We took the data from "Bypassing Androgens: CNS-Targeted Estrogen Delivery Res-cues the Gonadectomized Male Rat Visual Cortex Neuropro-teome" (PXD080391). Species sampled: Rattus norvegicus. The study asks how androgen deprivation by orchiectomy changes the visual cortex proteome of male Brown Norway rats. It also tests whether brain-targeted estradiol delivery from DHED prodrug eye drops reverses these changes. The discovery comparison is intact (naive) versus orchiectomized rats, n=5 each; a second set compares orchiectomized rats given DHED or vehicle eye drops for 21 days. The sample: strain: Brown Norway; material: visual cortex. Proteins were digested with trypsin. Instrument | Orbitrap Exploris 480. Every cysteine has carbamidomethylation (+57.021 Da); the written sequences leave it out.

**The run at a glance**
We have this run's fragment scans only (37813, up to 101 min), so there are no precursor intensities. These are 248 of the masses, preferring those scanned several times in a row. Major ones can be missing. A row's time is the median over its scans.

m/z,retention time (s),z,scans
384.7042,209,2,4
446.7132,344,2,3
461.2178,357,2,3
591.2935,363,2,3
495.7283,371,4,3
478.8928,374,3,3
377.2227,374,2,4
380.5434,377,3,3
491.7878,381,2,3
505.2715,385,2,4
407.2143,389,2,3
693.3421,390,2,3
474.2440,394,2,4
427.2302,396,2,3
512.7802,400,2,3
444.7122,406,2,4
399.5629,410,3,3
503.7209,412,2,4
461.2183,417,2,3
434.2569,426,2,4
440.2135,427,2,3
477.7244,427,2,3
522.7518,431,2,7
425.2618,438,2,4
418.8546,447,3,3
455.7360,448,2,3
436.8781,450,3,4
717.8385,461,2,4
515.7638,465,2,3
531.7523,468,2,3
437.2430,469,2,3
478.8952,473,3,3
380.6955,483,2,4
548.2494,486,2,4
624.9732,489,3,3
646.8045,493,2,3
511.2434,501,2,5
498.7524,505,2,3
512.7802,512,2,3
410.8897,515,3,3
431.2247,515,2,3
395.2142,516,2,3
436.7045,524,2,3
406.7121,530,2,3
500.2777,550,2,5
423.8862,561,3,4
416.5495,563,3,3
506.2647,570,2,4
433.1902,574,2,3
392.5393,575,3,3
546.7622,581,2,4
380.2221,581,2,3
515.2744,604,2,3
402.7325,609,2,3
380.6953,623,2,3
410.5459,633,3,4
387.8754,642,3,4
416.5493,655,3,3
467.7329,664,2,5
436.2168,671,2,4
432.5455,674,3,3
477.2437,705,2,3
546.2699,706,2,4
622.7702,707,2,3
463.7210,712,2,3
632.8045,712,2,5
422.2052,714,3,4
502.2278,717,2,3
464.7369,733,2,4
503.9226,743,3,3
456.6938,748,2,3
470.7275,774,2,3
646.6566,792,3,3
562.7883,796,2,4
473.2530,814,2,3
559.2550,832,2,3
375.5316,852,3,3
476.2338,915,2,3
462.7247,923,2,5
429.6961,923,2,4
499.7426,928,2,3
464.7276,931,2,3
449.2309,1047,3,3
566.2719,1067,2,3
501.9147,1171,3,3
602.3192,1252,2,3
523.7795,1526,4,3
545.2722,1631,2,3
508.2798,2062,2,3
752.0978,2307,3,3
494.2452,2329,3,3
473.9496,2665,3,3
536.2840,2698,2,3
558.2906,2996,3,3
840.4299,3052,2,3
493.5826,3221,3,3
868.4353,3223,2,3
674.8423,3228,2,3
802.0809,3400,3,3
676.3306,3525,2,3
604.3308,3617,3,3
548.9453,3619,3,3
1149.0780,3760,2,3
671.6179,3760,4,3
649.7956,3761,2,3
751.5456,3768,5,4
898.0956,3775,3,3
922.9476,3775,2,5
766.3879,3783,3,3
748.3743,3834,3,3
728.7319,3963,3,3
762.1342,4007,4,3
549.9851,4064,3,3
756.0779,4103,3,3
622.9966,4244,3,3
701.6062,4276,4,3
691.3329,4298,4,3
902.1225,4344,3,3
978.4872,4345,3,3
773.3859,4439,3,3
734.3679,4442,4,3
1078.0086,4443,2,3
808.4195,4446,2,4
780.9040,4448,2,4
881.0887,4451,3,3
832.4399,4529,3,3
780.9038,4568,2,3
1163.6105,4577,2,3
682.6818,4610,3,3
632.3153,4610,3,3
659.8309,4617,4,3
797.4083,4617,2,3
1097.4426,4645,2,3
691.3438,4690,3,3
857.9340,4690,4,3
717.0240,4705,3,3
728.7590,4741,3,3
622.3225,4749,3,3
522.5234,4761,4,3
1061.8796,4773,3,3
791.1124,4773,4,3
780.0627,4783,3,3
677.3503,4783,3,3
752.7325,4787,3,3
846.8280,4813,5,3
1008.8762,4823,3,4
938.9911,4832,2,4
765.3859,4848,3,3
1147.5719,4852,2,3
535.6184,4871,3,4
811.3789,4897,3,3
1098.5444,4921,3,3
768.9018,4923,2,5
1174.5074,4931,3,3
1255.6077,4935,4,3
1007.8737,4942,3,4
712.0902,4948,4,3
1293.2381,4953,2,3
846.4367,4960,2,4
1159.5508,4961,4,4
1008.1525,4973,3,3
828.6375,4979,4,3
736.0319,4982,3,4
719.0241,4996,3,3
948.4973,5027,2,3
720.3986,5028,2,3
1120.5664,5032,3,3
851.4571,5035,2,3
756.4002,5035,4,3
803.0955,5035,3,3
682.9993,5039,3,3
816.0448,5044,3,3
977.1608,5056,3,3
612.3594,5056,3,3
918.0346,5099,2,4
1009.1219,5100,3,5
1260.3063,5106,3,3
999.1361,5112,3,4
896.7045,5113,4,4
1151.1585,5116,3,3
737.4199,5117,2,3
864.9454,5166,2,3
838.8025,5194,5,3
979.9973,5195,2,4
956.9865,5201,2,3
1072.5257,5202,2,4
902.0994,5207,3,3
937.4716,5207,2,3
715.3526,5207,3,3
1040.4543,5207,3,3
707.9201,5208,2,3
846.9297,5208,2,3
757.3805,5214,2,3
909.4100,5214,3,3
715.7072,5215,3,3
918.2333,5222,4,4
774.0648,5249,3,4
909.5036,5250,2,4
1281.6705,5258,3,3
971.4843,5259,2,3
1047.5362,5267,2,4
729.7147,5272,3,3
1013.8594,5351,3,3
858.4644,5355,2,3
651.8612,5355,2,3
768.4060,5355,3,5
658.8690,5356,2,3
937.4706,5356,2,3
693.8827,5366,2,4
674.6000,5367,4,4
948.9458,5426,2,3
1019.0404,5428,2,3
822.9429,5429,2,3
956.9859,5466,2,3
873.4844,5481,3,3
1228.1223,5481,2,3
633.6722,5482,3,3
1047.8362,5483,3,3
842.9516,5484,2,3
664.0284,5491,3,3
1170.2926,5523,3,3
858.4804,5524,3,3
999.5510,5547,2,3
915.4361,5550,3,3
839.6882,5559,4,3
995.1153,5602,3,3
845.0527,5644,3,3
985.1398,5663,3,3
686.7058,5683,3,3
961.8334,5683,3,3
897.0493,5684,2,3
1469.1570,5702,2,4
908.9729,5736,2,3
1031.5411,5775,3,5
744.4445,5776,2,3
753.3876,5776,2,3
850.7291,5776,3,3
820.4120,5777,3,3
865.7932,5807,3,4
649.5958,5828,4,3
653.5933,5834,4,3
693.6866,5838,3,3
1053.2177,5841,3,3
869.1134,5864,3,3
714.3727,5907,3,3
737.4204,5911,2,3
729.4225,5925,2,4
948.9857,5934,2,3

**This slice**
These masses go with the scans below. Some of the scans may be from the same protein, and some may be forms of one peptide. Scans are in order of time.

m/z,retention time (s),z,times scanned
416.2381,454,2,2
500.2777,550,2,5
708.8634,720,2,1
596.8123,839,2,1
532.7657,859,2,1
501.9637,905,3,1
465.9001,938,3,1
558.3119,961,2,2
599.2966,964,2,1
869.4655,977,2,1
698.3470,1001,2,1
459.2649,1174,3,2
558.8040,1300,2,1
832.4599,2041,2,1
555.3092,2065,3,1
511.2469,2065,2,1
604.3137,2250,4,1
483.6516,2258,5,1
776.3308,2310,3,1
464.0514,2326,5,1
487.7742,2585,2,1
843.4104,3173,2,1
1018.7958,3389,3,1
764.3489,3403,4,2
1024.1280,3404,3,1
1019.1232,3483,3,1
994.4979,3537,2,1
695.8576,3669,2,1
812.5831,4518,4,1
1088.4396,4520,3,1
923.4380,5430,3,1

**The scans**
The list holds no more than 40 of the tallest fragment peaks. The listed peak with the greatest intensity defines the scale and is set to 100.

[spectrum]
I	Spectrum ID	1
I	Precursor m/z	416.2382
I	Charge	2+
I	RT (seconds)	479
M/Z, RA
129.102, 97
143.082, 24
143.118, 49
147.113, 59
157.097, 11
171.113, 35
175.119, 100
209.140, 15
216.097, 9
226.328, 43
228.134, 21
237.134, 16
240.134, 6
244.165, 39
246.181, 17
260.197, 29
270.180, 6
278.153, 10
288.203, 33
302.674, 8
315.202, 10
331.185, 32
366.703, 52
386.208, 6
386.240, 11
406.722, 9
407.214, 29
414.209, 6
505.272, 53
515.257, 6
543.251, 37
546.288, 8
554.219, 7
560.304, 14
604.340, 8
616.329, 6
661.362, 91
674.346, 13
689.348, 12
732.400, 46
Explained peaks: 175.119 y1 +R | 505.272 y4 +SKD | 604.340 y5 +V | 302.674 y5²⁺ | 661.362 y6 +G | 331.185 y6²⁺ | 732.400 y7 +A | 366.703 y7²⁺ | 171.113 b2 +VA | 228.134 b3 +G | 143.118 a2 | 129.102 GV-CO internal | 157.097 GV internal | 315.202 VSK internal
Match: VAGVSKDR (99%)

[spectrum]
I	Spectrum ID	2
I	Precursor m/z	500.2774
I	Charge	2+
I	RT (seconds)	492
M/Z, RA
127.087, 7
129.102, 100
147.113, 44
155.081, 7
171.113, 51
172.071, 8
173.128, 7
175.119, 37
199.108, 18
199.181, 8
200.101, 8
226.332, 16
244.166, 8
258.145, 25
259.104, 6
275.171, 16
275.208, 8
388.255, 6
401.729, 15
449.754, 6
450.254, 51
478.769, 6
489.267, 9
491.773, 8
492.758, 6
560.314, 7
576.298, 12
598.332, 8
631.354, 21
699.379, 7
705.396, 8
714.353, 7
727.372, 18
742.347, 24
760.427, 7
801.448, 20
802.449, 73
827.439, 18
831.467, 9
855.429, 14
Explained peaks: 147.113 y1 +K | 489.267 y5 | 576.298 y6 +S | 801.448 y8 +PK | 449.754 y9²⁺ +P | 199.108 b2 +TP | 129.102 y1-H2O | 171.113 a2
Match: TPPKSPSASK (99%)

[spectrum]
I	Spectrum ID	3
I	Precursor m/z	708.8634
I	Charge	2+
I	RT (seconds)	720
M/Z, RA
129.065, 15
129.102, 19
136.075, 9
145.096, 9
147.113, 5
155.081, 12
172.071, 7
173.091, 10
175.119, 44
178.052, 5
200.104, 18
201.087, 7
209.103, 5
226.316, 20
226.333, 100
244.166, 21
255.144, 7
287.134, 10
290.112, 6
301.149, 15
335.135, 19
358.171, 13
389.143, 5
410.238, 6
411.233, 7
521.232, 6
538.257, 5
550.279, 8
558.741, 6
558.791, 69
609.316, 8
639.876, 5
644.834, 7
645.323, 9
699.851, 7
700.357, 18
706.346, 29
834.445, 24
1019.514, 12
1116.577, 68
Explained peaks: 175.119 y1 +R | 706.346 y7 | 834.445 y8 +K | 1019.514 y10 +GQ | 1116.577 y11 +P | 558.791 y11²⁺ | 609.316 y12²⁺ +T | 644.834 y13²⁺ +A | 129.065 b2 +GA | 200.104 b3 +A | 301.149 b4 +T | 550.279 y11-NH3²⁺ | 699.851 precursor-H2O²⁺ | 700.357 precursor-NH3²⁺ | 145.096 AT-CO internal | 155.081 PG internal | 173.091 AT internal | 287.134 NAT internal | 411.233 PGQK internal
Match: GAATPGQKGTSNATR (99%)

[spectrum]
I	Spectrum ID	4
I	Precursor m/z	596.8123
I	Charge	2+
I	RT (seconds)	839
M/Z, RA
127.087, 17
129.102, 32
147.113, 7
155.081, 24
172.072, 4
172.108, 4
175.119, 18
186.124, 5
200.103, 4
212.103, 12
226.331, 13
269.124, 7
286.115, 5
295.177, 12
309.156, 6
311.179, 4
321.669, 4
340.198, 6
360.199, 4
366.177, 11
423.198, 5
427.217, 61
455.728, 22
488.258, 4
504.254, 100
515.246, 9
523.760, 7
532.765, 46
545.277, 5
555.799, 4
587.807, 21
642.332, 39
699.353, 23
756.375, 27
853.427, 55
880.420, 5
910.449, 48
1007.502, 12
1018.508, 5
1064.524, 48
Explained peaks: 175.119 y1 +R | 360.199 y4 +GGA | 488.258 y6 +GA | 545.277 y7 +G | 642.332 y8 +P | 321.669 y8²⁺ | 699.353 y9 +G | 756.375 y10 +G | 853.427 y11 +P | 427.217 y11²⁺ | 910.449 y12 +G | 455.728 y12²⁺ | 1007.502 y13 +P | 504.254 y13²⁺ | 1064.524 y14 +G | 532.765 y14²⁺ | 186.124 b2 +KG | 340.198 b4 +PG | 1018.508 b14 | 587.807 precursor-H2O²⁺ | 127.087 GP-CO internal | 155.081 GP internal | 212.103 GPG internal | 269.124 GPGG internal | 309.156 GPGP internal | 366.177 PGPGG internal | 423.198 PGGPGG internal
Match: KGPGPGGPGGAGGAR (99%)

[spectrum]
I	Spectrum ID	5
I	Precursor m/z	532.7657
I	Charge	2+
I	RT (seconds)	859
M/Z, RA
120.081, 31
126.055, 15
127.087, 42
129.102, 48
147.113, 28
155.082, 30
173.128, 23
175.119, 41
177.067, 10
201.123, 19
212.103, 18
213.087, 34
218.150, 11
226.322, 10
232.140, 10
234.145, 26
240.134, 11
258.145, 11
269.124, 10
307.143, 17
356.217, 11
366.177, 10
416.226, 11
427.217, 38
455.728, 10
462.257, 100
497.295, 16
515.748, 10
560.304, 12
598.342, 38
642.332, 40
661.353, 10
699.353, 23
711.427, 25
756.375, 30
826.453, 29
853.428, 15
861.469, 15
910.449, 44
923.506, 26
Against scan 4, this peptide measures about 128.09 Da lighter. Shared peaks include scan 4's y1, y8, y9, y10, y11, y11²⁺, y12 and y12²⁺. Shifted by that mass: that scan's b4 to 212.103 (b3 here).
Explained peaks: 175.119 y1 +R | 642.332 y8 | 699.353 y9 +G | 756.375 y10 +G | 853.428 y11 +P | 427.217 y11²⁺ | 910.449 y12 +G | 455.728 y12²⁺ | 155.082 b2 +GP | 212.103 b3 +G | 366.177 b5 +PG | 127.087 a2 | 269.124 GPGG internal
Match: GPGPGGPGGAGGAR (90%)
Probable second peptide in the scan: AAPDITGHKR/2 at m/z 533.29, with 240.134 b3 | 497.295 y4 | 598.342 y5 | 711.427 y6 | 826.453 y7 | 923.506 y8

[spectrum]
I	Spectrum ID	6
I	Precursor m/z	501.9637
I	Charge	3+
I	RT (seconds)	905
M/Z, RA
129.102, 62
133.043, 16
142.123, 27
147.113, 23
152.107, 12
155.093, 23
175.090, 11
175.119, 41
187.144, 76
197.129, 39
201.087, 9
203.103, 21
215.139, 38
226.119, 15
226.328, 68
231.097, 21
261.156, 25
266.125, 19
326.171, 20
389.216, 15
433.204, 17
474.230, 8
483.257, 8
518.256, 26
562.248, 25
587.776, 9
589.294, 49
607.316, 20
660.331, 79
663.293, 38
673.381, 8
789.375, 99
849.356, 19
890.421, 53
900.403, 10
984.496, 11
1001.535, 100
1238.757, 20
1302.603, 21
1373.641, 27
Explained peaks: 147.113 y1 +K | 1238.757 y12 | 266.125 b2 +HQ | 129.102 y1-H2O
Match: HQPGGGKVQIINKK (60%); or something unlisted (40%)
Probable second peptide in the scan: LTEAAEQNK/2 at m/z 502.26, with 215.139 b2 | 261.156 y2 | 389.216 y3 | 518.256 y4 | 589.294 y5 | 660.331 y6 | 789.375 y7 | 890.421 y8

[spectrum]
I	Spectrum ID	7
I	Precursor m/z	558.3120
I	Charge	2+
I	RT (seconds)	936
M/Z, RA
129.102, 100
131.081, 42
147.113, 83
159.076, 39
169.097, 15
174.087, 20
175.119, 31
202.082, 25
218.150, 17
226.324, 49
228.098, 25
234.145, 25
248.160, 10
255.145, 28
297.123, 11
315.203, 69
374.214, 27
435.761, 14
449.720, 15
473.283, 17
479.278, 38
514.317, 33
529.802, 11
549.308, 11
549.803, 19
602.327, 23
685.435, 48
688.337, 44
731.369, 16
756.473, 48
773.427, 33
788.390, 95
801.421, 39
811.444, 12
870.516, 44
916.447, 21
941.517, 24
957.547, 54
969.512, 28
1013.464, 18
Explained peaks: 147.113 y1 +K | 218.150 y2 +A | 315.203 y3 +P | 685.435 y6 +TRI | 756.473 y7 +A | 870.516 y8 +N | 435.761 y8²⁺ | 957.547 y9 +S | 479.278 y9²⁺ | 529.802 y10²⁺ +T | 159.076 b2 +GT | 688.337 b7 | 801.421 b8 +I | 969.512 b10 +PA | 129.102 y1-H2O | 228.098 b3-H2O | 131.081 a2 | 773.427 a8 | 941.517 a10 | 549.308 precursor-H2O²⁺ | 549.803 precursor-NH3²⁺ | 169.097 PA internal
Match: GTSNATRIPAK (99%)
Probable second peptide in the scan: NSQGEEVAQR/2 at m/z 559.27, with 175.119 y1 | 202.082 b2 | 374.214 y3 | 473.283 y4 | 602.327 y5 | 731.369 y6 | 788.390 y7 | 916.447 y8

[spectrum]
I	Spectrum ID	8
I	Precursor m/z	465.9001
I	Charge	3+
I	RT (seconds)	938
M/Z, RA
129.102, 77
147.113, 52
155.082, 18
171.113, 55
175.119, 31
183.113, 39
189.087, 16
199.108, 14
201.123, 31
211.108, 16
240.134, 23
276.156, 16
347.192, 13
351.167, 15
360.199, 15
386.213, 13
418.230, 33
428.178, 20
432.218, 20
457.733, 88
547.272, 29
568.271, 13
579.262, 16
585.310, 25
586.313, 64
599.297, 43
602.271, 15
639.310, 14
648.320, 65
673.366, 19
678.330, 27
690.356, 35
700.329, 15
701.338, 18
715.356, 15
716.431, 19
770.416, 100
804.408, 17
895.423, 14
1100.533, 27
Explained peaks: 175.119 y1 +R | 673.366 y6 | 770.416 y7 +P | 1100.533 y11 | 599.297 y12²⁺ +P | 432.218 y13³⁺ +P | 199.108 b2 +TP | 639.310 y13-NH3²⁺ | 171.113 a2 | 428.178 PGSGE internal
Match: TPPGSGEPPKSGER (90%)
Probable second peptide in the scan: QGVTEAAEK/2 at m/z 466.74, with 147.113 y1 | 276.156 y2 | 347.192 y3 | 418.230 y4 | 547.272 y5 | 648.320 y6 | 804.408 y8

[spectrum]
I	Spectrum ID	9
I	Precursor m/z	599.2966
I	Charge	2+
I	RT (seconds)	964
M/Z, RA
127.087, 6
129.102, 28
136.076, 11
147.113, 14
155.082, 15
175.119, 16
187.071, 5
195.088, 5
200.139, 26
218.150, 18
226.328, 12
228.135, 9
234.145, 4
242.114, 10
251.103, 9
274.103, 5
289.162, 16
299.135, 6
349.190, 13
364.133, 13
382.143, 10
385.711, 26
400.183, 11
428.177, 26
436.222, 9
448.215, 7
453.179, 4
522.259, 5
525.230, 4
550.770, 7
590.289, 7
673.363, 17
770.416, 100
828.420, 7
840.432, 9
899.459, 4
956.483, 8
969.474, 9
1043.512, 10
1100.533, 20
Relative to scan 8, this peptide measures about 198.10 Da lighter. Shared peaks include that scan's y1, y6, y7 and y11.
Explained peaks: 175.119 y1 +R | 448.215 y4 +SGE | 673.363 y6 +PK | 770.416 y7 +P | 385.711 y7²⁺ | 899.459 y8 +E | 956.483 y9 +G | 1043.512 y10 +S | 522.259 y10²⁺ | 1100.533 y11 +G | 550.770 y11²⁺ | 155.082 b2 +PG | 242.114 b3 +S | 299.135 b4 +G | 428.177 b5 +E | 525.230 b6 +P | 127.087 a2 | 400.183 a5 | 590.289 precursor-H2O²⁺ | 187.071 GE internal | 274.103 SGE internal
Match: PGSGEPPKSGER (99%)

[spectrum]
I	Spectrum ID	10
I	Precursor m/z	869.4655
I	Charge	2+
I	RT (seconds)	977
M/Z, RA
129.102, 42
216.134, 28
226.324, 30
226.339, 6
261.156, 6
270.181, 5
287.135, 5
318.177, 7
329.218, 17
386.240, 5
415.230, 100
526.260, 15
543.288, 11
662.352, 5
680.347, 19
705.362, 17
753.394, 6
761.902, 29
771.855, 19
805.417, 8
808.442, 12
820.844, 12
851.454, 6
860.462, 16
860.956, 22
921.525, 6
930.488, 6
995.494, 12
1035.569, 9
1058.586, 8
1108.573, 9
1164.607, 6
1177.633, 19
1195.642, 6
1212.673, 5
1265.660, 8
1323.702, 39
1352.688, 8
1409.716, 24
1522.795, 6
Explained peaks: 261.156 y3 +GGK | 318.177 y4 +G | 415.230 y5 +P | 543.288 y6 +Q | 680.347 y7 +H | 808.442 y8 +K | 921.525 y9 +L | 1035.569 y10 +N | 1164.607 y11 +E | 1265.660 y12 +T | 1352.688 y13 +S | 1409.716 y14 +G | 705.362 y14²⁺ | 1522.795 y15 +I | 761.902 y15²⁺ | 216.134 b2 +SK | 329.218 b3 +I | 386.240 b4 +G | 930.488 b9 | 1058.586 b10 +K | 1195.642 b11 +H | 1323.702 b12 +Q | 662.352 b12²⁺ | 129.102 y1-H2O | 526.260 y6-NH3 | 753.394 y15-NH3²⁺ | 1177.633 b11-H2O | 860.462 precursor-H2O²⁺ | 860.956 precursor-NH3²⁺
Match: SKIGSTENLKHQPGGGK (99%)

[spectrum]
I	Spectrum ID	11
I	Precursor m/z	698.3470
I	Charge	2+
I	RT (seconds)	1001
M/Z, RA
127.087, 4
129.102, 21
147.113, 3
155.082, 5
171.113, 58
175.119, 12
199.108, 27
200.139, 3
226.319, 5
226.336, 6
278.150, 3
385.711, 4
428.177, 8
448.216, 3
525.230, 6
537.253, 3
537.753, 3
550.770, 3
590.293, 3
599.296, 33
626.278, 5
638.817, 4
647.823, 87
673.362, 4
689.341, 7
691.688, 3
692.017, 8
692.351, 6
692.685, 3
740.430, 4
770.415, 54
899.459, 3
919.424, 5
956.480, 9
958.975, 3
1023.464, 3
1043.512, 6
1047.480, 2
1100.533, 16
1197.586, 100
Same neutral mass as scan 8, in a different charge state. Recurring here: that scan's b2, y1, y6, y7, y11 and y12²⁺.
Explained peaks: 175.119 y1 +R | 448.216 y4 +SGE | 673.362 y6 +PK | 770.415 y7 +P | 385.711 y7²⁺ | 899.459 y8 +E | 956.480 y9 +G | 1043.512 y10 +S | 1100.533 y11 +G | 550.770 y11²⁺ | 1197.586 y12 +P | 599.296 y12²⁺ | 647.823 y13²⁺ +P | 199.108 b2 +TP | 626.278 b7 | 590.293 y12-H2O²⁺ | 638.817 y13-H2O²⁺ | 278.150 b3-H2O | 171.113 a2 | 689.341 precursor-H2O²⁺ | 127.087 PG-CO internal | 155.082 PG internal | 428.177 PGSGE internal | 525.230 PPGSGE internal
Match: TPPGSGEPPKSGER (99%)

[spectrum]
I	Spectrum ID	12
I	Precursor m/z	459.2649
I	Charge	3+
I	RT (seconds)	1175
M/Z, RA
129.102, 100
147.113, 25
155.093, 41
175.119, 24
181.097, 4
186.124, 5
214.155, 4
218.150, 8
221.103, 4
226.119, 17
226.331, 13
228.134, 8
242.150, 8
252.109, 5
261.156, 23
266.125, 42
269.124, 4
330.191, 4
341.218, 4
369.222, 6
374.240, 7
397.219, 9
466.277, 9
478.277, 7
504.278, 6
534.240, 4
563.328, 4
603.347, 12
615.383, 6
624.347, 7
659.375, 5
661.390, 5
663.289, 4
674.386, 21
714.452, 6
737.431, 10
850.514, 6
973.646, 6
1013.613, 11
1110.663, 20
Explained peaks: 147.113 y1 +K | 261.156 y2 +N | 374.240 y3 +I | 615.383 y5 +QI | 714.452 y6 +V | 1013.613 y10 | 1110.663 y11 +P | 266.125 b2 +HQ | 534.240 b6 | 129.102 y1-H2O | 269.124 PGGG internal | 341.218 VQI internal | 397.219 PGGGK internal
Match: HQPGGGKVQIINK (99%)

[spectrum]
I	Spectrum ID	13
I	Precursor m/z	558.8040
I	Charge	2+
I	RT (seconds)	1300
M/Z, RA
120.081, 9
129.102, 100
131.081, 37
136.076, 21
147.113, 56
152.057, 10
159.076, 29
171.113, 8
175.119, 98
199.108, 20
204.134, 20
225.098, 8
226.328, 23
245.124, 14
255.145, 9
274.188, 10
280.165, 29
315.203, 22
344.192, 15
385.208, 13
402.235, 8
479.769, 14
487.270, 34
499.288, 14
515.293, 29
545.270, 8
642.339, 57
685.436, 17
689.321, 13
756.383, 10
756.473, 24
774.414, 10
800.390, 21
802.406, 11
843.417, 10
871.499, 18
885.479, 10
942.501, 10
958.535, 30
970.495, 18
Compared with scan 7, the neutral mass is about 0.98 Da heavier. The peaks in common include that scan's b2, y1, y3, y6 and y7. Moved by the same mass: scan 7's b7 to 689.321, b8 to 802.406, b10 to 970.495, y8 to 871.499, y9 to 958.535.
Explained peaks: 147.113 y1 +K | 315.203 y3 +PA | 685.436 y6 +TRI | 756.473 y7 +A | 871.499 y8 +N(deam) | 958.535 y9 +S | 479.769 y9²⁺ | 159.076 b2 +GT | 689.321 b7 | 802.406 b8 +I | 970.495 b10 +PA | 129.102 y1-H2O | 131.081 a2 | 774.414 a8 | 942.501 a10
Match: GTSN(deam)ATRIPAK (99%)

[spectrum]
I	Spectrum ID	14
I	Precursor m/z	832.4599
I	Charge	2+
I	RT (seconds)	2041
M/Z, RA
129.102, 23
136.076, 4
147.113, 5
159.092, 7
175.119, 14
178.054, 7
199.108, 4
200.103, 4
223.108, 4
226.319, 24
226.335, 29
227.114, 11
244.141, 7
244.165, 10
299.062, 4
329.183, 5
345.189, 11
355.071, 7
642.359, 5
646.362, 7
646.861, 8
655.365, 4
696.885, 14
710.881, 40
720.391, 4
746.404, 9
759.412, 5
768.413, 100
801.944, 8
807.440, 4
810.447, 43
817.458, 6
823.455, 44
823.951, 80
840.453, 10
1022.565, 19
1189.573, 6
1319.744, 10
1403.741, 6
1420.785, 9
Explained peaks: 147.113 y1 +K | 244.165 y2 +P | 1022.565 y9 | 1319.744 y12 +PSL | 1420.785 y13 +T | 244.141 b2 +SR | 345.189 b3 +T | 642.359 b6 +PSL | 840.453 b8 +PT | 646.362 b12²⁺ | 710.881 b13²⁺ +E | 759.412 b14²⁺ +P | 129.102 y1-H2O | 807.440 y7-NH3 | 227.114 b2-NH3 | 1403.741 b13-NH3 | 823.455 precursor-H2O²⁺ | 823.951 precursor-NH3²⁺ | 199.108 TP internal | 646.861 b12²⁺ iso1
Match: SRTPSLPTPPTREPK (99%)

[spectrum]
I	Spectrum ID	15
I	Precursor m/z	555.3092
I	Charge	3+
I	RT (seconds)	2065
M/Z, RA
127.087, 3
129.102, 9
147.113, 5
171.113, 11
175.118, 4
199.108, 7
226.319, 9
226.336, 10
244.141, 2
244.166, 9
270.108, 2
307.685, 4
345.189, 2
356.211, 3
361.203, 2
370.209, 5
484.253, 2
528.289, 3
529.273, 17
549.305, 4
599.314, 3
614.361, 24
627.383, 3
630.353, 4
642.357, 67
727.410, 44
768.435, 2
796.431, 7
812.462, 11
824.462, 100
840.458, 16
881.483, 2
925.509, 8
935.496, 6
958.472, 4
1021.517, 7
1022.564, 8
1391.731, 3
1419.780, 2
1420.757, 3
Same neutral mass as scan 14, at another charge and at about the same time. The peaks in common include that scan's b2, b3, b6, b8, y1, y2 and y9.
Explained peaks: 147.113 y1 +K | 244.166 y2 +P | 630.353 y5 +TRE | 727.410 y6 +P | 824.462 y7 +P | 925.509 y8 +T | 1022.564 y9 +P | 244.141 b2 +SR | 345.189 b3 +T | 529.273 b5 +PS | 642.357 b6 +L | 370.209 b7²⁺ +P | 840.458 b8 +T | 1420.757 b13 | 129.102 y1-H2O | 361.203 b7-H2O²⁺ | 614.361 a6 | 812.462 a8 | 549.305 precursor-H2O³⁺ | 171.113 TP-CO internal | 199.108 TP internal | 484.253 PTRE internal
Match: SRTPSLPTPPTREPK (99%)

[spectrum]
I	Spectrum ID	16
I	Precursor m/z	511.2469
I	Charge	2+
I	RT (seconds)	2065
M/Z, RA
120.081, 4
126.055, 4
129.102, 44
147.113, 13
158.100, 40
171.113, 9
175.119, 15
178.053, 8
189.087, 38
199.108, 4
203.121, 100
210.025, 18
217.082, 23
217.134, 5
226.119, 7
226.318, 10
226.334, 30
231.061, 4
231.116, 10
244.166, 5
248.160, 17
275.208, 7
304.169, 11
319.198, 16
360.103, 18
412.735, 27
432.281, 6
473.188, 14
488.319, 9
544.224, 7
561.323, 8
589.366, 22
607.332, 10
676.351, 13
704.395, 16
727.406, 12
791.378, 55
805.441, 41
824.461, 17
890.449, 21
Explained peaks: 147.113 y1 +K | 248.160 y2 +T | 319.198 y3 +A | 432.281 y4 +L | 561.323 y5 +E | 676.351 y6 +D | 791.378 y7 +D | 890.449 y8 +V | 231.116 b2 +MV | 129.102 y1-H2O | 203.121 a2 | 360.103 DDE internal | 473.188 DDEL internal
Match: MVDDELATK (99%)

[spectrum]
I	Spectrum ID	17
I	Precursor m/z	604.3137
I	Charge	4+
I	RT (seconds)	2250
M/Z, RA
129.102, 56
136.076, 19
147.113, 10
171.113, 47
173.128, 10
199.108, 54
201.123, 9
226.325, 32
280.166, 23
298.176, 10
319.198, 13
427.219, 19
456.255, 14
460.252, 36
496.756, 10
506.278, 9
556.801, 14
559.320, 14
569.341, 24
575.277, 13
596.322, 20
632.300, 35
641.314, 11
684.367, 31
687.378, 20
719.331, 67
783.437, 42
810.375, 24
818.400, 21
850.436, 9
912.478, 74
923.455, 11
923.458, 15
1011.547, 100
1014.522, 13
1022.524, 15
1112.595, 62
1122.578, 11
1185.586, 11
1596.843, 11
Explained peaks: 460.252 y4 | 575.277 y5 +D | 632.300 y6 +G | 719.331 y7 +S | 818.400 y8 +V | 1014.522 y10 +PV | 810.375 b8 | 923.458 b9 +I | 1022.524 b10 +V | 1185.586 b11 +Y | 1596.843 b15 | 136.076 imm(Y)
Match: AKTDHGAEIVYKSPVVSGDTSPR (90%)

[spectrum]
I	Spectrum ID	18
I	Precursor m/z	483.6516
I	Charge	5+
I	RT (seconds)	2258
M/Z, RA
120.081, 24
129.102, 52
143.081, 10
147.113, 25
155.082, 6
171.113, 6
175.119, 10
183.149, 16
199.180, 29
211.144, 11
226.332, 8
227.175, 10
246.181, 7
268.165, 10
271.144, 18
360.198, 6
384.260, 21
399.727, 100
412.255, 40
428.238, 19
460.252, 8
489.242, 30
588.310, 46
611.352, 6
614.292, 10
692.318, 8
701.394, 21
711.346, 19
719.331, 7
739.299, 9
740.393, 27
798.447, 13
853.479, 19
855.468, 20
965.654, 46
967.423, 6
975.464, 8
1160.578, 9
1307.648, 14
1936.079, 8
Explained peaks: 175.119 y1 +R | 460.252 y4 +TSP | 719.331 y7 +SGD | 614.292 y6-H2O | 740.393 b14-H2O²⁺
Match: AKTDHGAEIVYKSPVVSGDTSPR (60%); or something unlisted (40%)

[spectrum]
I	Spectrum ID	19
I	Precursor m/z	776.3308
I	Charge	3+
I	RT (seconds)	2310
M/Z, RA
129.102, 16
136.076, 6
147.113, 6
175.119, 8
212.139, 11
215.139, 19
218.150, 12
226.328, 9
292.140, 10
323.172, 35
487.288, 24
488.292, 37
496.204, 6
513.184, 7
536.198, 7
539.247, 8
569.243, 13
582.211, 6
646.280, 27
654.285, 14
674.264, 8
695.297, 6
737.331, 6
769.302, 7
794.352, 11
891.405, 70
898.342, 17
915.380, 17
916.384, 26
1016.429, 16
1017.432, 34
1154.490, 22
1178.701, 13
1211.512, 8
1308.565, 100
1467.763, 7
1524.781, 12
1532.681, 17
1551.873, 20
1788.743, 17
Explained peaks: 147.113 y1 +K | 218.150 y2 +A | 737.331 y7 | 794.352 y8 +G | 891.405 y9 +P | 1788.743 y18 | 539.247 b5 | 129.102 y1-H2O | 1016.429 b10-H2O | 323.172 PPQ internal | 496.204 PPADD internal
Match: ESPPQPPADDGSEEPGSETSDAK (90%)

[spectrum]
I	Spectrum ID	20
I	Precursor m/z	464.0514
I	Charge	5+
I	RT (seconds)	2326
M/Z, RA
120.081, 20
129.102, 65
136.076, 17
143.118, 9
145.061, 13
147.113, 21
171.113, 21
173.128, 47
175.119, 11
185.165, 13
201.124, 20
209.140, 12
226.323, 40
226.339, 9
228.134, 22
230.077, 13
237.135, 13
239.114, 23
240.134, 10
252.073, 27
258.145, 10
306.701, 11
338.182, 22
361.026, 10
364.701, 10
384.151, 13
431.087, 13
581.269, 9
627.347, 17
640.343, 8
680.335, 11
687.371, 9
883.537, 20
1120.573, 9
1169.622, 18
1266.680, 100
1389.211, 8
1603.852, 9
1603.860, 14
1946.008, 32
Explained peaks: 147.113 y1 +K | 627.347 y5 | 883.537 y7 +KK | 1169.622 y11 | 1266.680 y12 +P | 1603.852 y15 +THV | 1946.008 y18 +DNI | 171.113 b2 +IG | 258.145 b3 +S | 129.102 y1-H2O | 240.134 b3-H2O | 143.118 a2 | 230.077 GGN(deam) internal | 338.182 THV internal | 384.151 PGGGN(deam) internal
Match: IGSLDNITHVPGGGN(deam)KKIETHK (85%); or something unlisted (15%)

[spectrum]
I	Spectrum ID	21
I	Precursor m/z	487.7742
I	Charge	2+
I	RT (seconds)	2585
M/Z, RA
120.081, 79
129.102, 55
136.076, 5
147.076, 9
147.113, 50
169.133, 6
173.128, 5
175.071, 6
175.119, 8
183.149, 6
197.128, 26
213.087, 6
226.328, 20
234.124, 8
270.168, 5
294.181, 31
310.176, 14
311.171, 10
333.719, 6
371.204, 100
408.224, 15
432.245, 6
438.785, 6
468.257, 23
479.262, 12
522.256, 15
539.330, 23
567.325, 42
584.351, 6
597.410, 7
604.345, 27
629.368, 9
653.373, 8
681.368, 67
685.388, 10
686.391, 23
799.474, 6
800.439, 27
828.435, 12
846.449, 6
Explained peaks: 147.113 y1 +K | 432.245 y4 +GDI | 828.435 b7 | 129.102 y1-H2O | 800.439 y7-H2O | 479.262 precursor-NH3²⁺
Match: RVTWGDIK (35%); or something unlisted (65%)

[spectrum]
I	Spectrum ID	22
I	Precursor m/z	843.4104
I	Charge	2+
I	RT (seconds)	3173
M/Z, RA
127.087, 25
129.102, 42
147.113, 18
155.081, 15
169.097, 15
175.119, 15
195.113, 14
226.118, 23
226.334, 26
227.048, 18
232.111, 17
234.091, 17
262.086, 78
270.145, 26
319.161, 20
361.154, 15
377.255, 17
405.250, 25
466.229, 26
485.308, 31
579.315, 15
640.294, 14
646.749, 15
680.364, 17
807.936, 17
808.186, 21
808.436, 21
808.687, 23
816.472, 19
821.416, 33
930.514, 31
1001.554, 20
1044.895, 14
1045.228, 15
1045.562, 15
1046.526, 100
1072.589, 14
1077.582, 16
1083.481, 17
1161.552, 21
Explained peaks: 175.119 y1 +R | 821.416 y7 | 1046.526 y9 +PQ | 1161.552 y10 +D | 169.097 b2 +AP | 640.294 b6 | 270.145 a3
Match: APENIDPQPGSYEIR (90%)
Probable second peptide in the scan: TCVADENAENCDKSIHTLFGDK/3 at m/z 842.04, with 147.113 y1 | 262.086 b2 | 319.161 y3 | 361.154 b3 | 466.229 y4 | 579.315 y5 | 680.364 y6

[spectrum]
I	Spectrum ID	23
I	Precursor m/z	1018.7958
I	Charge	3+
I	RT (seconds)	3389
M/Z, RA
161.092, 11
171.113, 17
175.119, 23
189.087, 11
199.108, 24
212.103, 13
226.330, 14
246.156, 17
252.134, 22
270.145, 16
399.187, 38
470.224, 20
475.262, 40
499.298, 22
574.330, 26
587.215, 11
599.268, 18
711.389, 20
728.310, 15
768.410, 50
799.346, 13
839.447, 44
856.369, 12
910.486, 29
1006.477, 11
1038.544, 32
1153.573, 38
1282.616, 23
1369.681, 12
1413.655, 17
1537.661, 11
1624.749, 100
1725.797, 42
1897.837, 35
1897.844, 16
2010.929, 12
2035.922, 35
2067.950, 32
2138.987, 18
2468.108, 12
Explained peaks: 175.119 y1 +R | 246.156 y2 +A | 475.262 y4 +TQ | 574.330 y5 +V | 711.389 y6 +H | 768.410 y7 +G | 839.447 y8 +A | 910.486 y9 +A | 1038.544 y10 +Q | 1153.573 y11 +D | 1282.616 y12 +E | 1413.655 y13 +M | 1624.749 y15 +PN | 1725.797 y16 +T | 1897.844 y18 +GD | 2010.929 y19 +I | 2067.950 y20 +G | 2138.987 y21 +A | 2468.108 y24 +AEE | 189.087 b2 +ST | 161.092 a2 | 171.113 GI internal | 199.108 TP internal | 212.103 PN internal | 252.134 PTA-H2O internal | 270.145 PTA internal | 399.187 PTAE internal | 470.224 PTAEA internal | 587.215 PNMED internal | 599.268 PTAEAE internal
Match: STPTAEAEEAGIGDTPNMEDQAAGHVTQAR (99%)

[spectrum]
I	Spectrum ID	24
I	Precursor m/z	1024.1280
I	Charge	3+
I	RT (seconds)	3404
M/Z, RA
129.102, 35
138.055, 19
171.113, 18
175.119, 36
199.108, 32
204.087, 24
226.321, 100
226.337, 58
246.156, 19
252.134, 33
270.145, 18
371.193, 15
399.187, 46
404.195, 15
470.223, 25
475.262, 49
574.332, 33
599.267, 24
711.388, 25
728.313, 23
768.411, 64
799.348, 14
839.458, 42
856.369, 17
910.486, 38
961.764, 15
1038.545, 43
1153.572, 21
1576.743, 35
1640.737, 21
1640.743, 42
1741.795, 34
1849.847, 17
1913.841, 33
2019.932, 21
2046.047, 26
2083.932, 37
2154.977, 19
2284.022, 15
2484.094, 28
Against scan 23, this peptide measures about 16.00 Da heavier. The peaks in common include that scan's y2, y4, y5, y6, y7, y9, y10 and y11. Moved by the same mass: scan 23's y15 to 1640.743, y16 to 1741.795, y18 to 1913.841, y20 to 2083.932, y21 to 2154.977.
Explained peaks: 175.119 y1 +R | 246.156 y2 +A | 475.262 y4 +TQ | 574.332 y5 +V | 711.388 y6 +H | 768.411 y7 +G | 910.486 y9 +AA | 1038.545 y10 +Q | 1153.572 y11 +D | 1640.743 y15 | 1741.795 y16 +T | 1913.841 y18 +GD | 2083.932 y20 +GI | 2154.977 y21 +A | 2284.022 y22 +E | 2484.094 y24 +AE | 1576.743 y15-CH4SO | 1849.847 y18-CH4SO | 171.113 GI internal | 199.108 TP internal | 252.134 PTA-H2O internal | 270.145 PTA internal | 371.193 TPTA internal | 399.187 PTAE internal | 470.223 PTAEA internal | 599.267 PTAEAE internal
Match: STPTAEAEEAGIGDTPNM(ox)EDQAAGHVTQAR (99%)

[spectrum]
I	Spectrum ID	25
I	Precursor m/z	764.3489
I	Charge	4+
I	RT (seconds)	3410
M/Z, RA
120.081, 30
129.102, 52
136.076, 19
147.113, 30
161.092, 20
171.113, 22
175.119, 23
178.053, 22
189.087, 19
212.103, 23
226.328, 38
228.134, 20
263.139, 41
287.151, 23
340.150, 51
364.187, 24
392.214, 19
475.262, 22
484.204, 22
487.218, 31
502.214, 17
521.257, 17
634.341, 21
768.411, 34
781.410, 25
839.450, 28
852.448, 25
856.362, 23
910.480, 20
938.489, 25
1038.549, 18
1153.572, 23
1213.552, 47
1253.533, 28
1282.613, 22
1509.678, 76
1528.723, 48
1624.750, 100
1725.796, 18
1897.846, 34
Same neutral mass as scan 23, at another charge and at about the same time. The peaks in common include that scan's y8, y9, y10, y11, y12, y15, y16 and y18.
Explained peaks: 175.119 y1 +R | 475.262 y4 +TQA | 768.411 y7 +GHV | 839.450 y8 +A | 910.480 y9 +A | 1038.549 y10 +Q | 1153.572 y11 +D | 1282.613 y12 +E | 1624.750 y15 +PNM | 1725.796 y16 +T | 1897.846 y18 +GD | 189.087 b2 +ST | 1509.678 b16-H2O | 161.092 a2 | 228.134 GIG internal
Match: STPTAEAEEAGIGDTPNMEDQAAGHVTQAR (90%)

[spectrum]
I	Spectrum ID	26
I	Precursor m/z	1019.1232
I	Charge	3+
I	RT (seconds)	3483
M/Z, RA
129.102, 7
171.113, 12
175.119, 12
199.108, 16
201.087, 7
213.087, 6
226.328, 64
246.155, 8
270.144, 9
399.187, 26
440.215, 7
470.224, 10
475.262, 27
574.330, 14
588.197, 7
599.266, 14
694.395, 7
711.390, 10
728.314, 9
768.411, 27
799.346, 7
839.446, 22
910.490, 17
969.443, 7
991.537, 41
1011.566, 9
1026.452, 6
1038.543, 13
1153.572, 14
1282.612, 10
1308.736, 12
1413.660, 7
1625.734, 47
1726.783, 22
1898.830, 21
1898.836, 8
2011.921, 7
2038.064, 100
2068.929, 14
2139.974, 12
Against scan 25, this peptide measures about 0.98 Da heavier. Shared peaks include that scan's y1, y4, y7, y8, y9, y10, y11 and y12. Shifted by that mass: that scan's y15 to 1625.734, y16 to 1726.783, y18 to 1898.830.
Explained peaks: 175.119 y1 +R | 246.155 y2 +A | 475.262 y4 +TQ | 574.330 y5 +V | 711.390 y6 +H | 768.411 y7 +G | 839.446 y8 +A | 910.490 y9 +A | 1038.543 y10 +Q | 1153.572 y11 +D | 1282.612 y12 +E | 1413.660 y13 +M | 1625.734 y15 +PN(deam) | 1726.783 y16 +T | 1898.830 y18 +GD | 2011.921 y19 +I | 2068.929 y20 +G | 2139.974 y21 +A | 440.215 b5-H2O | 171.113 GI internal | 199.108 TP internal | 201.087 AE internal | 213.087 PN(deam) internal | 270.144 PTA internal | 399.187 PTAE internal | 470.224 PTAEA internal | 588.197 PN(deam)MED internal | 599.266 PTAEAE internal
Match: STPTAEAEEAGIGDTPN(deam)MEDQAAGHVTQAR (95%)

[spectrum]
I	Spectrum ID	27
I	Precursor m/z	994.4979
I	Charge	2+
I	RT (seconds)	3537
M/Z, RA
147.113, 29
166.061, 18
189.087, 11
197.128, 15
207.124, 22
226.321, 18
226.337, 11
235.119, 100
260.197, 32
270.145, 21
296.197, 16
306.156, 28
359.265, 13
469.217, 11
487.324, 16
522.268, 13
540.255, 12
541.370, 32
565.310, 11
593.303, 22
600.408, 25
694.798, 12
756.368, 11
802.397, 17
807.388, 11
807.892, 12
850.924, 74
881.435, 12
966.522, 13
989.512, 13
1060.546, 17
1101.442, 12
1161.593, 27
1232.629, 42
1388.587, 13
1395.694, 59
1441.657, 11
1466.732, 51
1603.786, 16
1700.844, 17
Explained peaks: 147.113 y1 +K | 260.197 y2 +L | 359.265 y3 +V | 487.324 y5 +GA | 600.408 y6 +L | 989.512 y9 +NCD | 1060.546 y10 +A | 1161.593 y11 +T | 1232.629 y12 +A | 1395.694 y13 +Y | 1466.732 y14 +A | 1603.786 y15 +H | 802.397 y15²⁺ | 1700.844 y16 +P | 850.924 y16²⁺ | 189.087 b2 +ST | 522.268 b5 +VPH | 593.303 b6 +A | 756.368 b7 +Y | 1388.587 b13 | 694.798 b13²⁺ | 270.145 b3-H2O | 565.310 a6 | 197.128 VP internal | 207.124 PH-CO internal | 235.119 PH internal | 306.156 PHA internal | 469.217 PHAY internal | 540.255 PHAYA internal
Match: STVPHAYATANCDLGAVLK (99%)

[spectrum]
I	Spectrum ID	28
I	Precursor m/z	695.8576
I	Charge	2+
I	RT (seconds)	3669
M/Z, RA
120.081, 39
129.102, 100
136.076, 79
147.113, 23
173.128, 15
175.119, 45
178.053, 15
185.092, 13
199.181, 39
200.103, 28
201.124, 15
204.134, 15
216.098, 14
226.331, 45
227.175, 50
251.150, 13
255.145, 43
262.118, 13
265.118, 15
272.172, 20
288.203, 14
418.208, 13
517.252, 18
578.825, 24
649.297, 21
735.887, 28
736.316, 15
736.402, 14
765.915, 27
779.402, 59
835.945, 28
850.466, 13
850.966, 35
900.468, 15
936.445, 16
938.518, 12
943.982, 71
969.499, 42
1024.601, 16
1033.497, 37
Explained peaks: 175.119 y1 +R | 649.297 y5 | 936.445 y8 +SLS | 1033.497 y9 +P | 517.252 y9²⁺ | 227.175 b2 +IL | 969.499 y9-CH4SO | 199.181 a2
Match: ILMPSLSPTM(ox)ER (99%)

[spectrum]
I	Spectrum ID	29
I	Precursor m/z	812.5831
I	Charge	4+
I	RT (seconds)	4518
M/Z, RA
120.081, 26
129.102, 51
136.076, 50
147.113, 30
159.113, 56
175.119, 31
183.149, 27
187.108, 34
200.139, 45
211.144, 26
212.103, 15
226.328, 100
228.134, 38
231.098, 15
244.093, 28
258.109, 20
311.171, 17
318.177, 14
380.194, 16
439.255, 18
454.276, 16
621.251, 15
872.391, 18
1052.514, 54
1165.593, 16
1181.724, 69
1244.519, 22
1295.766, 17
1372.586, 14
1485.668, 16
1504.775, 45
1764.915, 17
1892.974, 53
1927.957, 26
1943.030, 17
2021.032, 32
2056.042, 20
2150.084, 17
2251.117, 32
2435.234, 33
Explained peaks: 147.113 y1 +K | 159.113 y3²⁺ +GL | 454.276 y4 +H | 872.391 y8 | 1244.519 y11 +DQE | 1372.586 y12 +Q | 1485.668 y13 +L | 258.109 b2 +QE | 621.251 b5 +FDT | 129.102 y1-H2O | 244.093 AGD internal | 120.081 imm(F) | 136.076 imm(Y)
Match: QEFDTMEDQAGDYTMLQDQEGDMDHGLK (90%)

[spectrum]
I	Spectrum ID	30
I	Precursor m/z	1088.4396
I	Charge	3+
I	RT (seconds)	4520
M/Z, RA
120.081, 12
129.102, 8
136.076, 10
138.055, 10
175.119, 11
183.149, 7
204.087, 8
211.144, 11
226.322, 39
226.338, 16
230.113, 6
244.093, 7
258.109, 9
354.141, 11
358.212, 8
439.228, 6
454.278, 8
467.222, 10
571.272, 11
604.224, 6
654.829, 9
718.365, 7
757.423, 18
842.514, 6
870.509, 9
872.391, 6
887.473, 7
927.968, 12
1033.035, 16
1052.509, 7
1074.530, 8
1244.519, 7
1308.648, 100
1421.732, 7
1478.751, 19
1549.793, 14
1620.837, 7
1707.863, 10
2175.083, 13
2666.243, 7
Explained peaks: 454.278 y4 | 872.391 y8 | 1244.519 y11 +DQE | 258.109 b2 +QE | 129.102 y1-H2O | 604.224 b5-NH3 | 230.113 a2 | 120.081 imm(F) | 136.076 imm(Y)
Match: QEFDTMEDQAGDYTM(ox)LQDQEGDMDHGLK (35%); or QEFDTM(ox)EDQAGDYTMLQDQEGDMDHGLK (25%); or something unlisted (40%)

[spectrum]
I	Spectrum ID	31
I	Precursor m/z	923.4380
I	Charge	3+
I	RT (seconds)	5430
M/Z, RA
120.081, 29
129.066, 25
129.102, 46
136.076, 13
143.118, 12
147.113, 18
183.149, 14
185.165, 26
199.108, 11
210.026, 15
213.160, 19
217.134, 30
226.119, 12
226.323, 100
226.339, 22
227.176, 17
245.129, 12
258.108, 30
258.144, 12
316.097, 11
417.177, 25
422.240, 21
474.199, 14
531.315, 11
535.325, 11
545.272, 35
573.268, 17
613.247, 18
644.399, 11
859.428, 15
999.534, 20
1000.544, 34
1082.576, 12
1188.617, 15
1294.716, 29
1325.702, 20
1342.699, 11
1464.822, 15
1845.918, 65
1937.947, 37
Explained peaks: nothing assigned
Match: no reliable match

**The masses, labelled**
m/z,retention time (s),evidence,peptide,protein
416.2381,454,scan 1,VAGVSKDR,Mapt
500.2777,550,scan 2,TPPKSPSASK,Mapt
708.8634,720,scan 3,GAATPGQKGTSNATR,Mapt
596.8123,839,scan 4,KGPGPGGPGGAGGAR,Nrgn
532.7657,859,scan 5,GPGPGGPGGAGGAR,Nrgn
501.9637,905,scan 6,HQPGGGKVQIINKK (uncertain),"Mapt, if the peptide is right"
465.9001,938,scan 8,TPPGSGEPPKSGER,Mapt
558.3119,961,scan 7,GTSNATRIPAK,Mapt
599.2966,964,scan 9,PGSGEPPKSGER,Mapt
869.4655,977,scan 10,SKIGSTENLKHQPGGGK,Mapt
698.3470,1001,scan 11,TPPGSGEPPKSGER,Mapt
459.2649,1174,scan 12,HQPGGGKVQIINK,Mapt
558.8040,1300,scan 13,GTSN(deam)ATRIPAK,Mapt
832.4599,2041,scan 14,SRTPSLPTPPTREPK,Mapt
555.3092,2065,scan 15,SRTPSLPTPPTREPK,Mapt
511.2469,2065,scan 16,MVDDELATK,Pdhx
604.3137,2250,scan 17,AKTDHGAEIVYKSPVVSGDTSPR,Mapt
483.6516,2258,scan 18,AKTDHGAEIVYKSPVVSGDTSPR (uncertain),"Mapt, if the peptide is right"
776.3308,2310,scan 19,ESPPQPPADDGSEEPGSETSDAK,Mapt
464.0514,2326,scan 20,IGSLDNITHVPGGGN(deam)KKIETHK,Mapt
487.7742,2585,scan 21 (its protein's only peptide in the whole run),RVTWGDIK (only a guess),"Mapk1ip1, if the peptide is right (rests on one peptide)"
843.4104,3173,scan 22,APENIDPQPGSYEIR,Hebp2
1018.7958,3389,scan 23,STPTAEAEEAGIGDTPNMEDQAAGHVTQAR,a variant or close relative of Mapt
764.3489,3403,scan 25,STPTAEAEEAGIGDTPNMEDQAAGHVTQAR,a variant or close relative of Mapt
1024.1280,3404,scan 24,STPTAEAEEAGIGDTPNM(ox)EDQAAGHVTQAR,a variant or close relative of Mapt
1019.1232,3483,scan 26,STPTAEAEEAGIGDTPN(deam)MEDQAAGHVTQAR,a variant or close relative of Mapt
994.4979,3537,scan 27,STVPHAYATANCDLGAVLK,Pdhx
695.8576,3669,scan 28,ILMPSLSPTM(ox)ER,Pdhx
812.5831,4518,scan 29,QEFDTMEDQAGDYTMLQDQEGDMDHGLK,Mapt
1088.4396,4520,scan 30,QEFDTMEDQAGDYTM(ox)LQDQEGDMDHGLK (only a guess),"Mapt, if the peptide is right"
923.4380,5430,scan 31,no label,-

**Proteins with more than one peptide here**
- Scans 1, 2, 3, 7, 8, 9, 10, 11, 12, 13, 14, 15, 17, 19, 20, 23, 24, 25, 26 and 29: 14 peptides of Microtubule-associated protein tau (Mapt, P19332) or of its close relatives. Scans 6, 18 and 30 may belong here too.
- Scans 4 and 5: 2 peptides of Neurogranin (Nrgn, Q04940). These scans cover residues 54-68 of its 78 residues.
- Scans 16, 27 and 28: 3 peptides of Dihydrolipoamide acetyltransferase component of pyruvate dehydrogenase complex (Pdhx, A0ABK0LDD1). These scans cover residues 91-102, 330-348 and 511-519 of its 535 residues.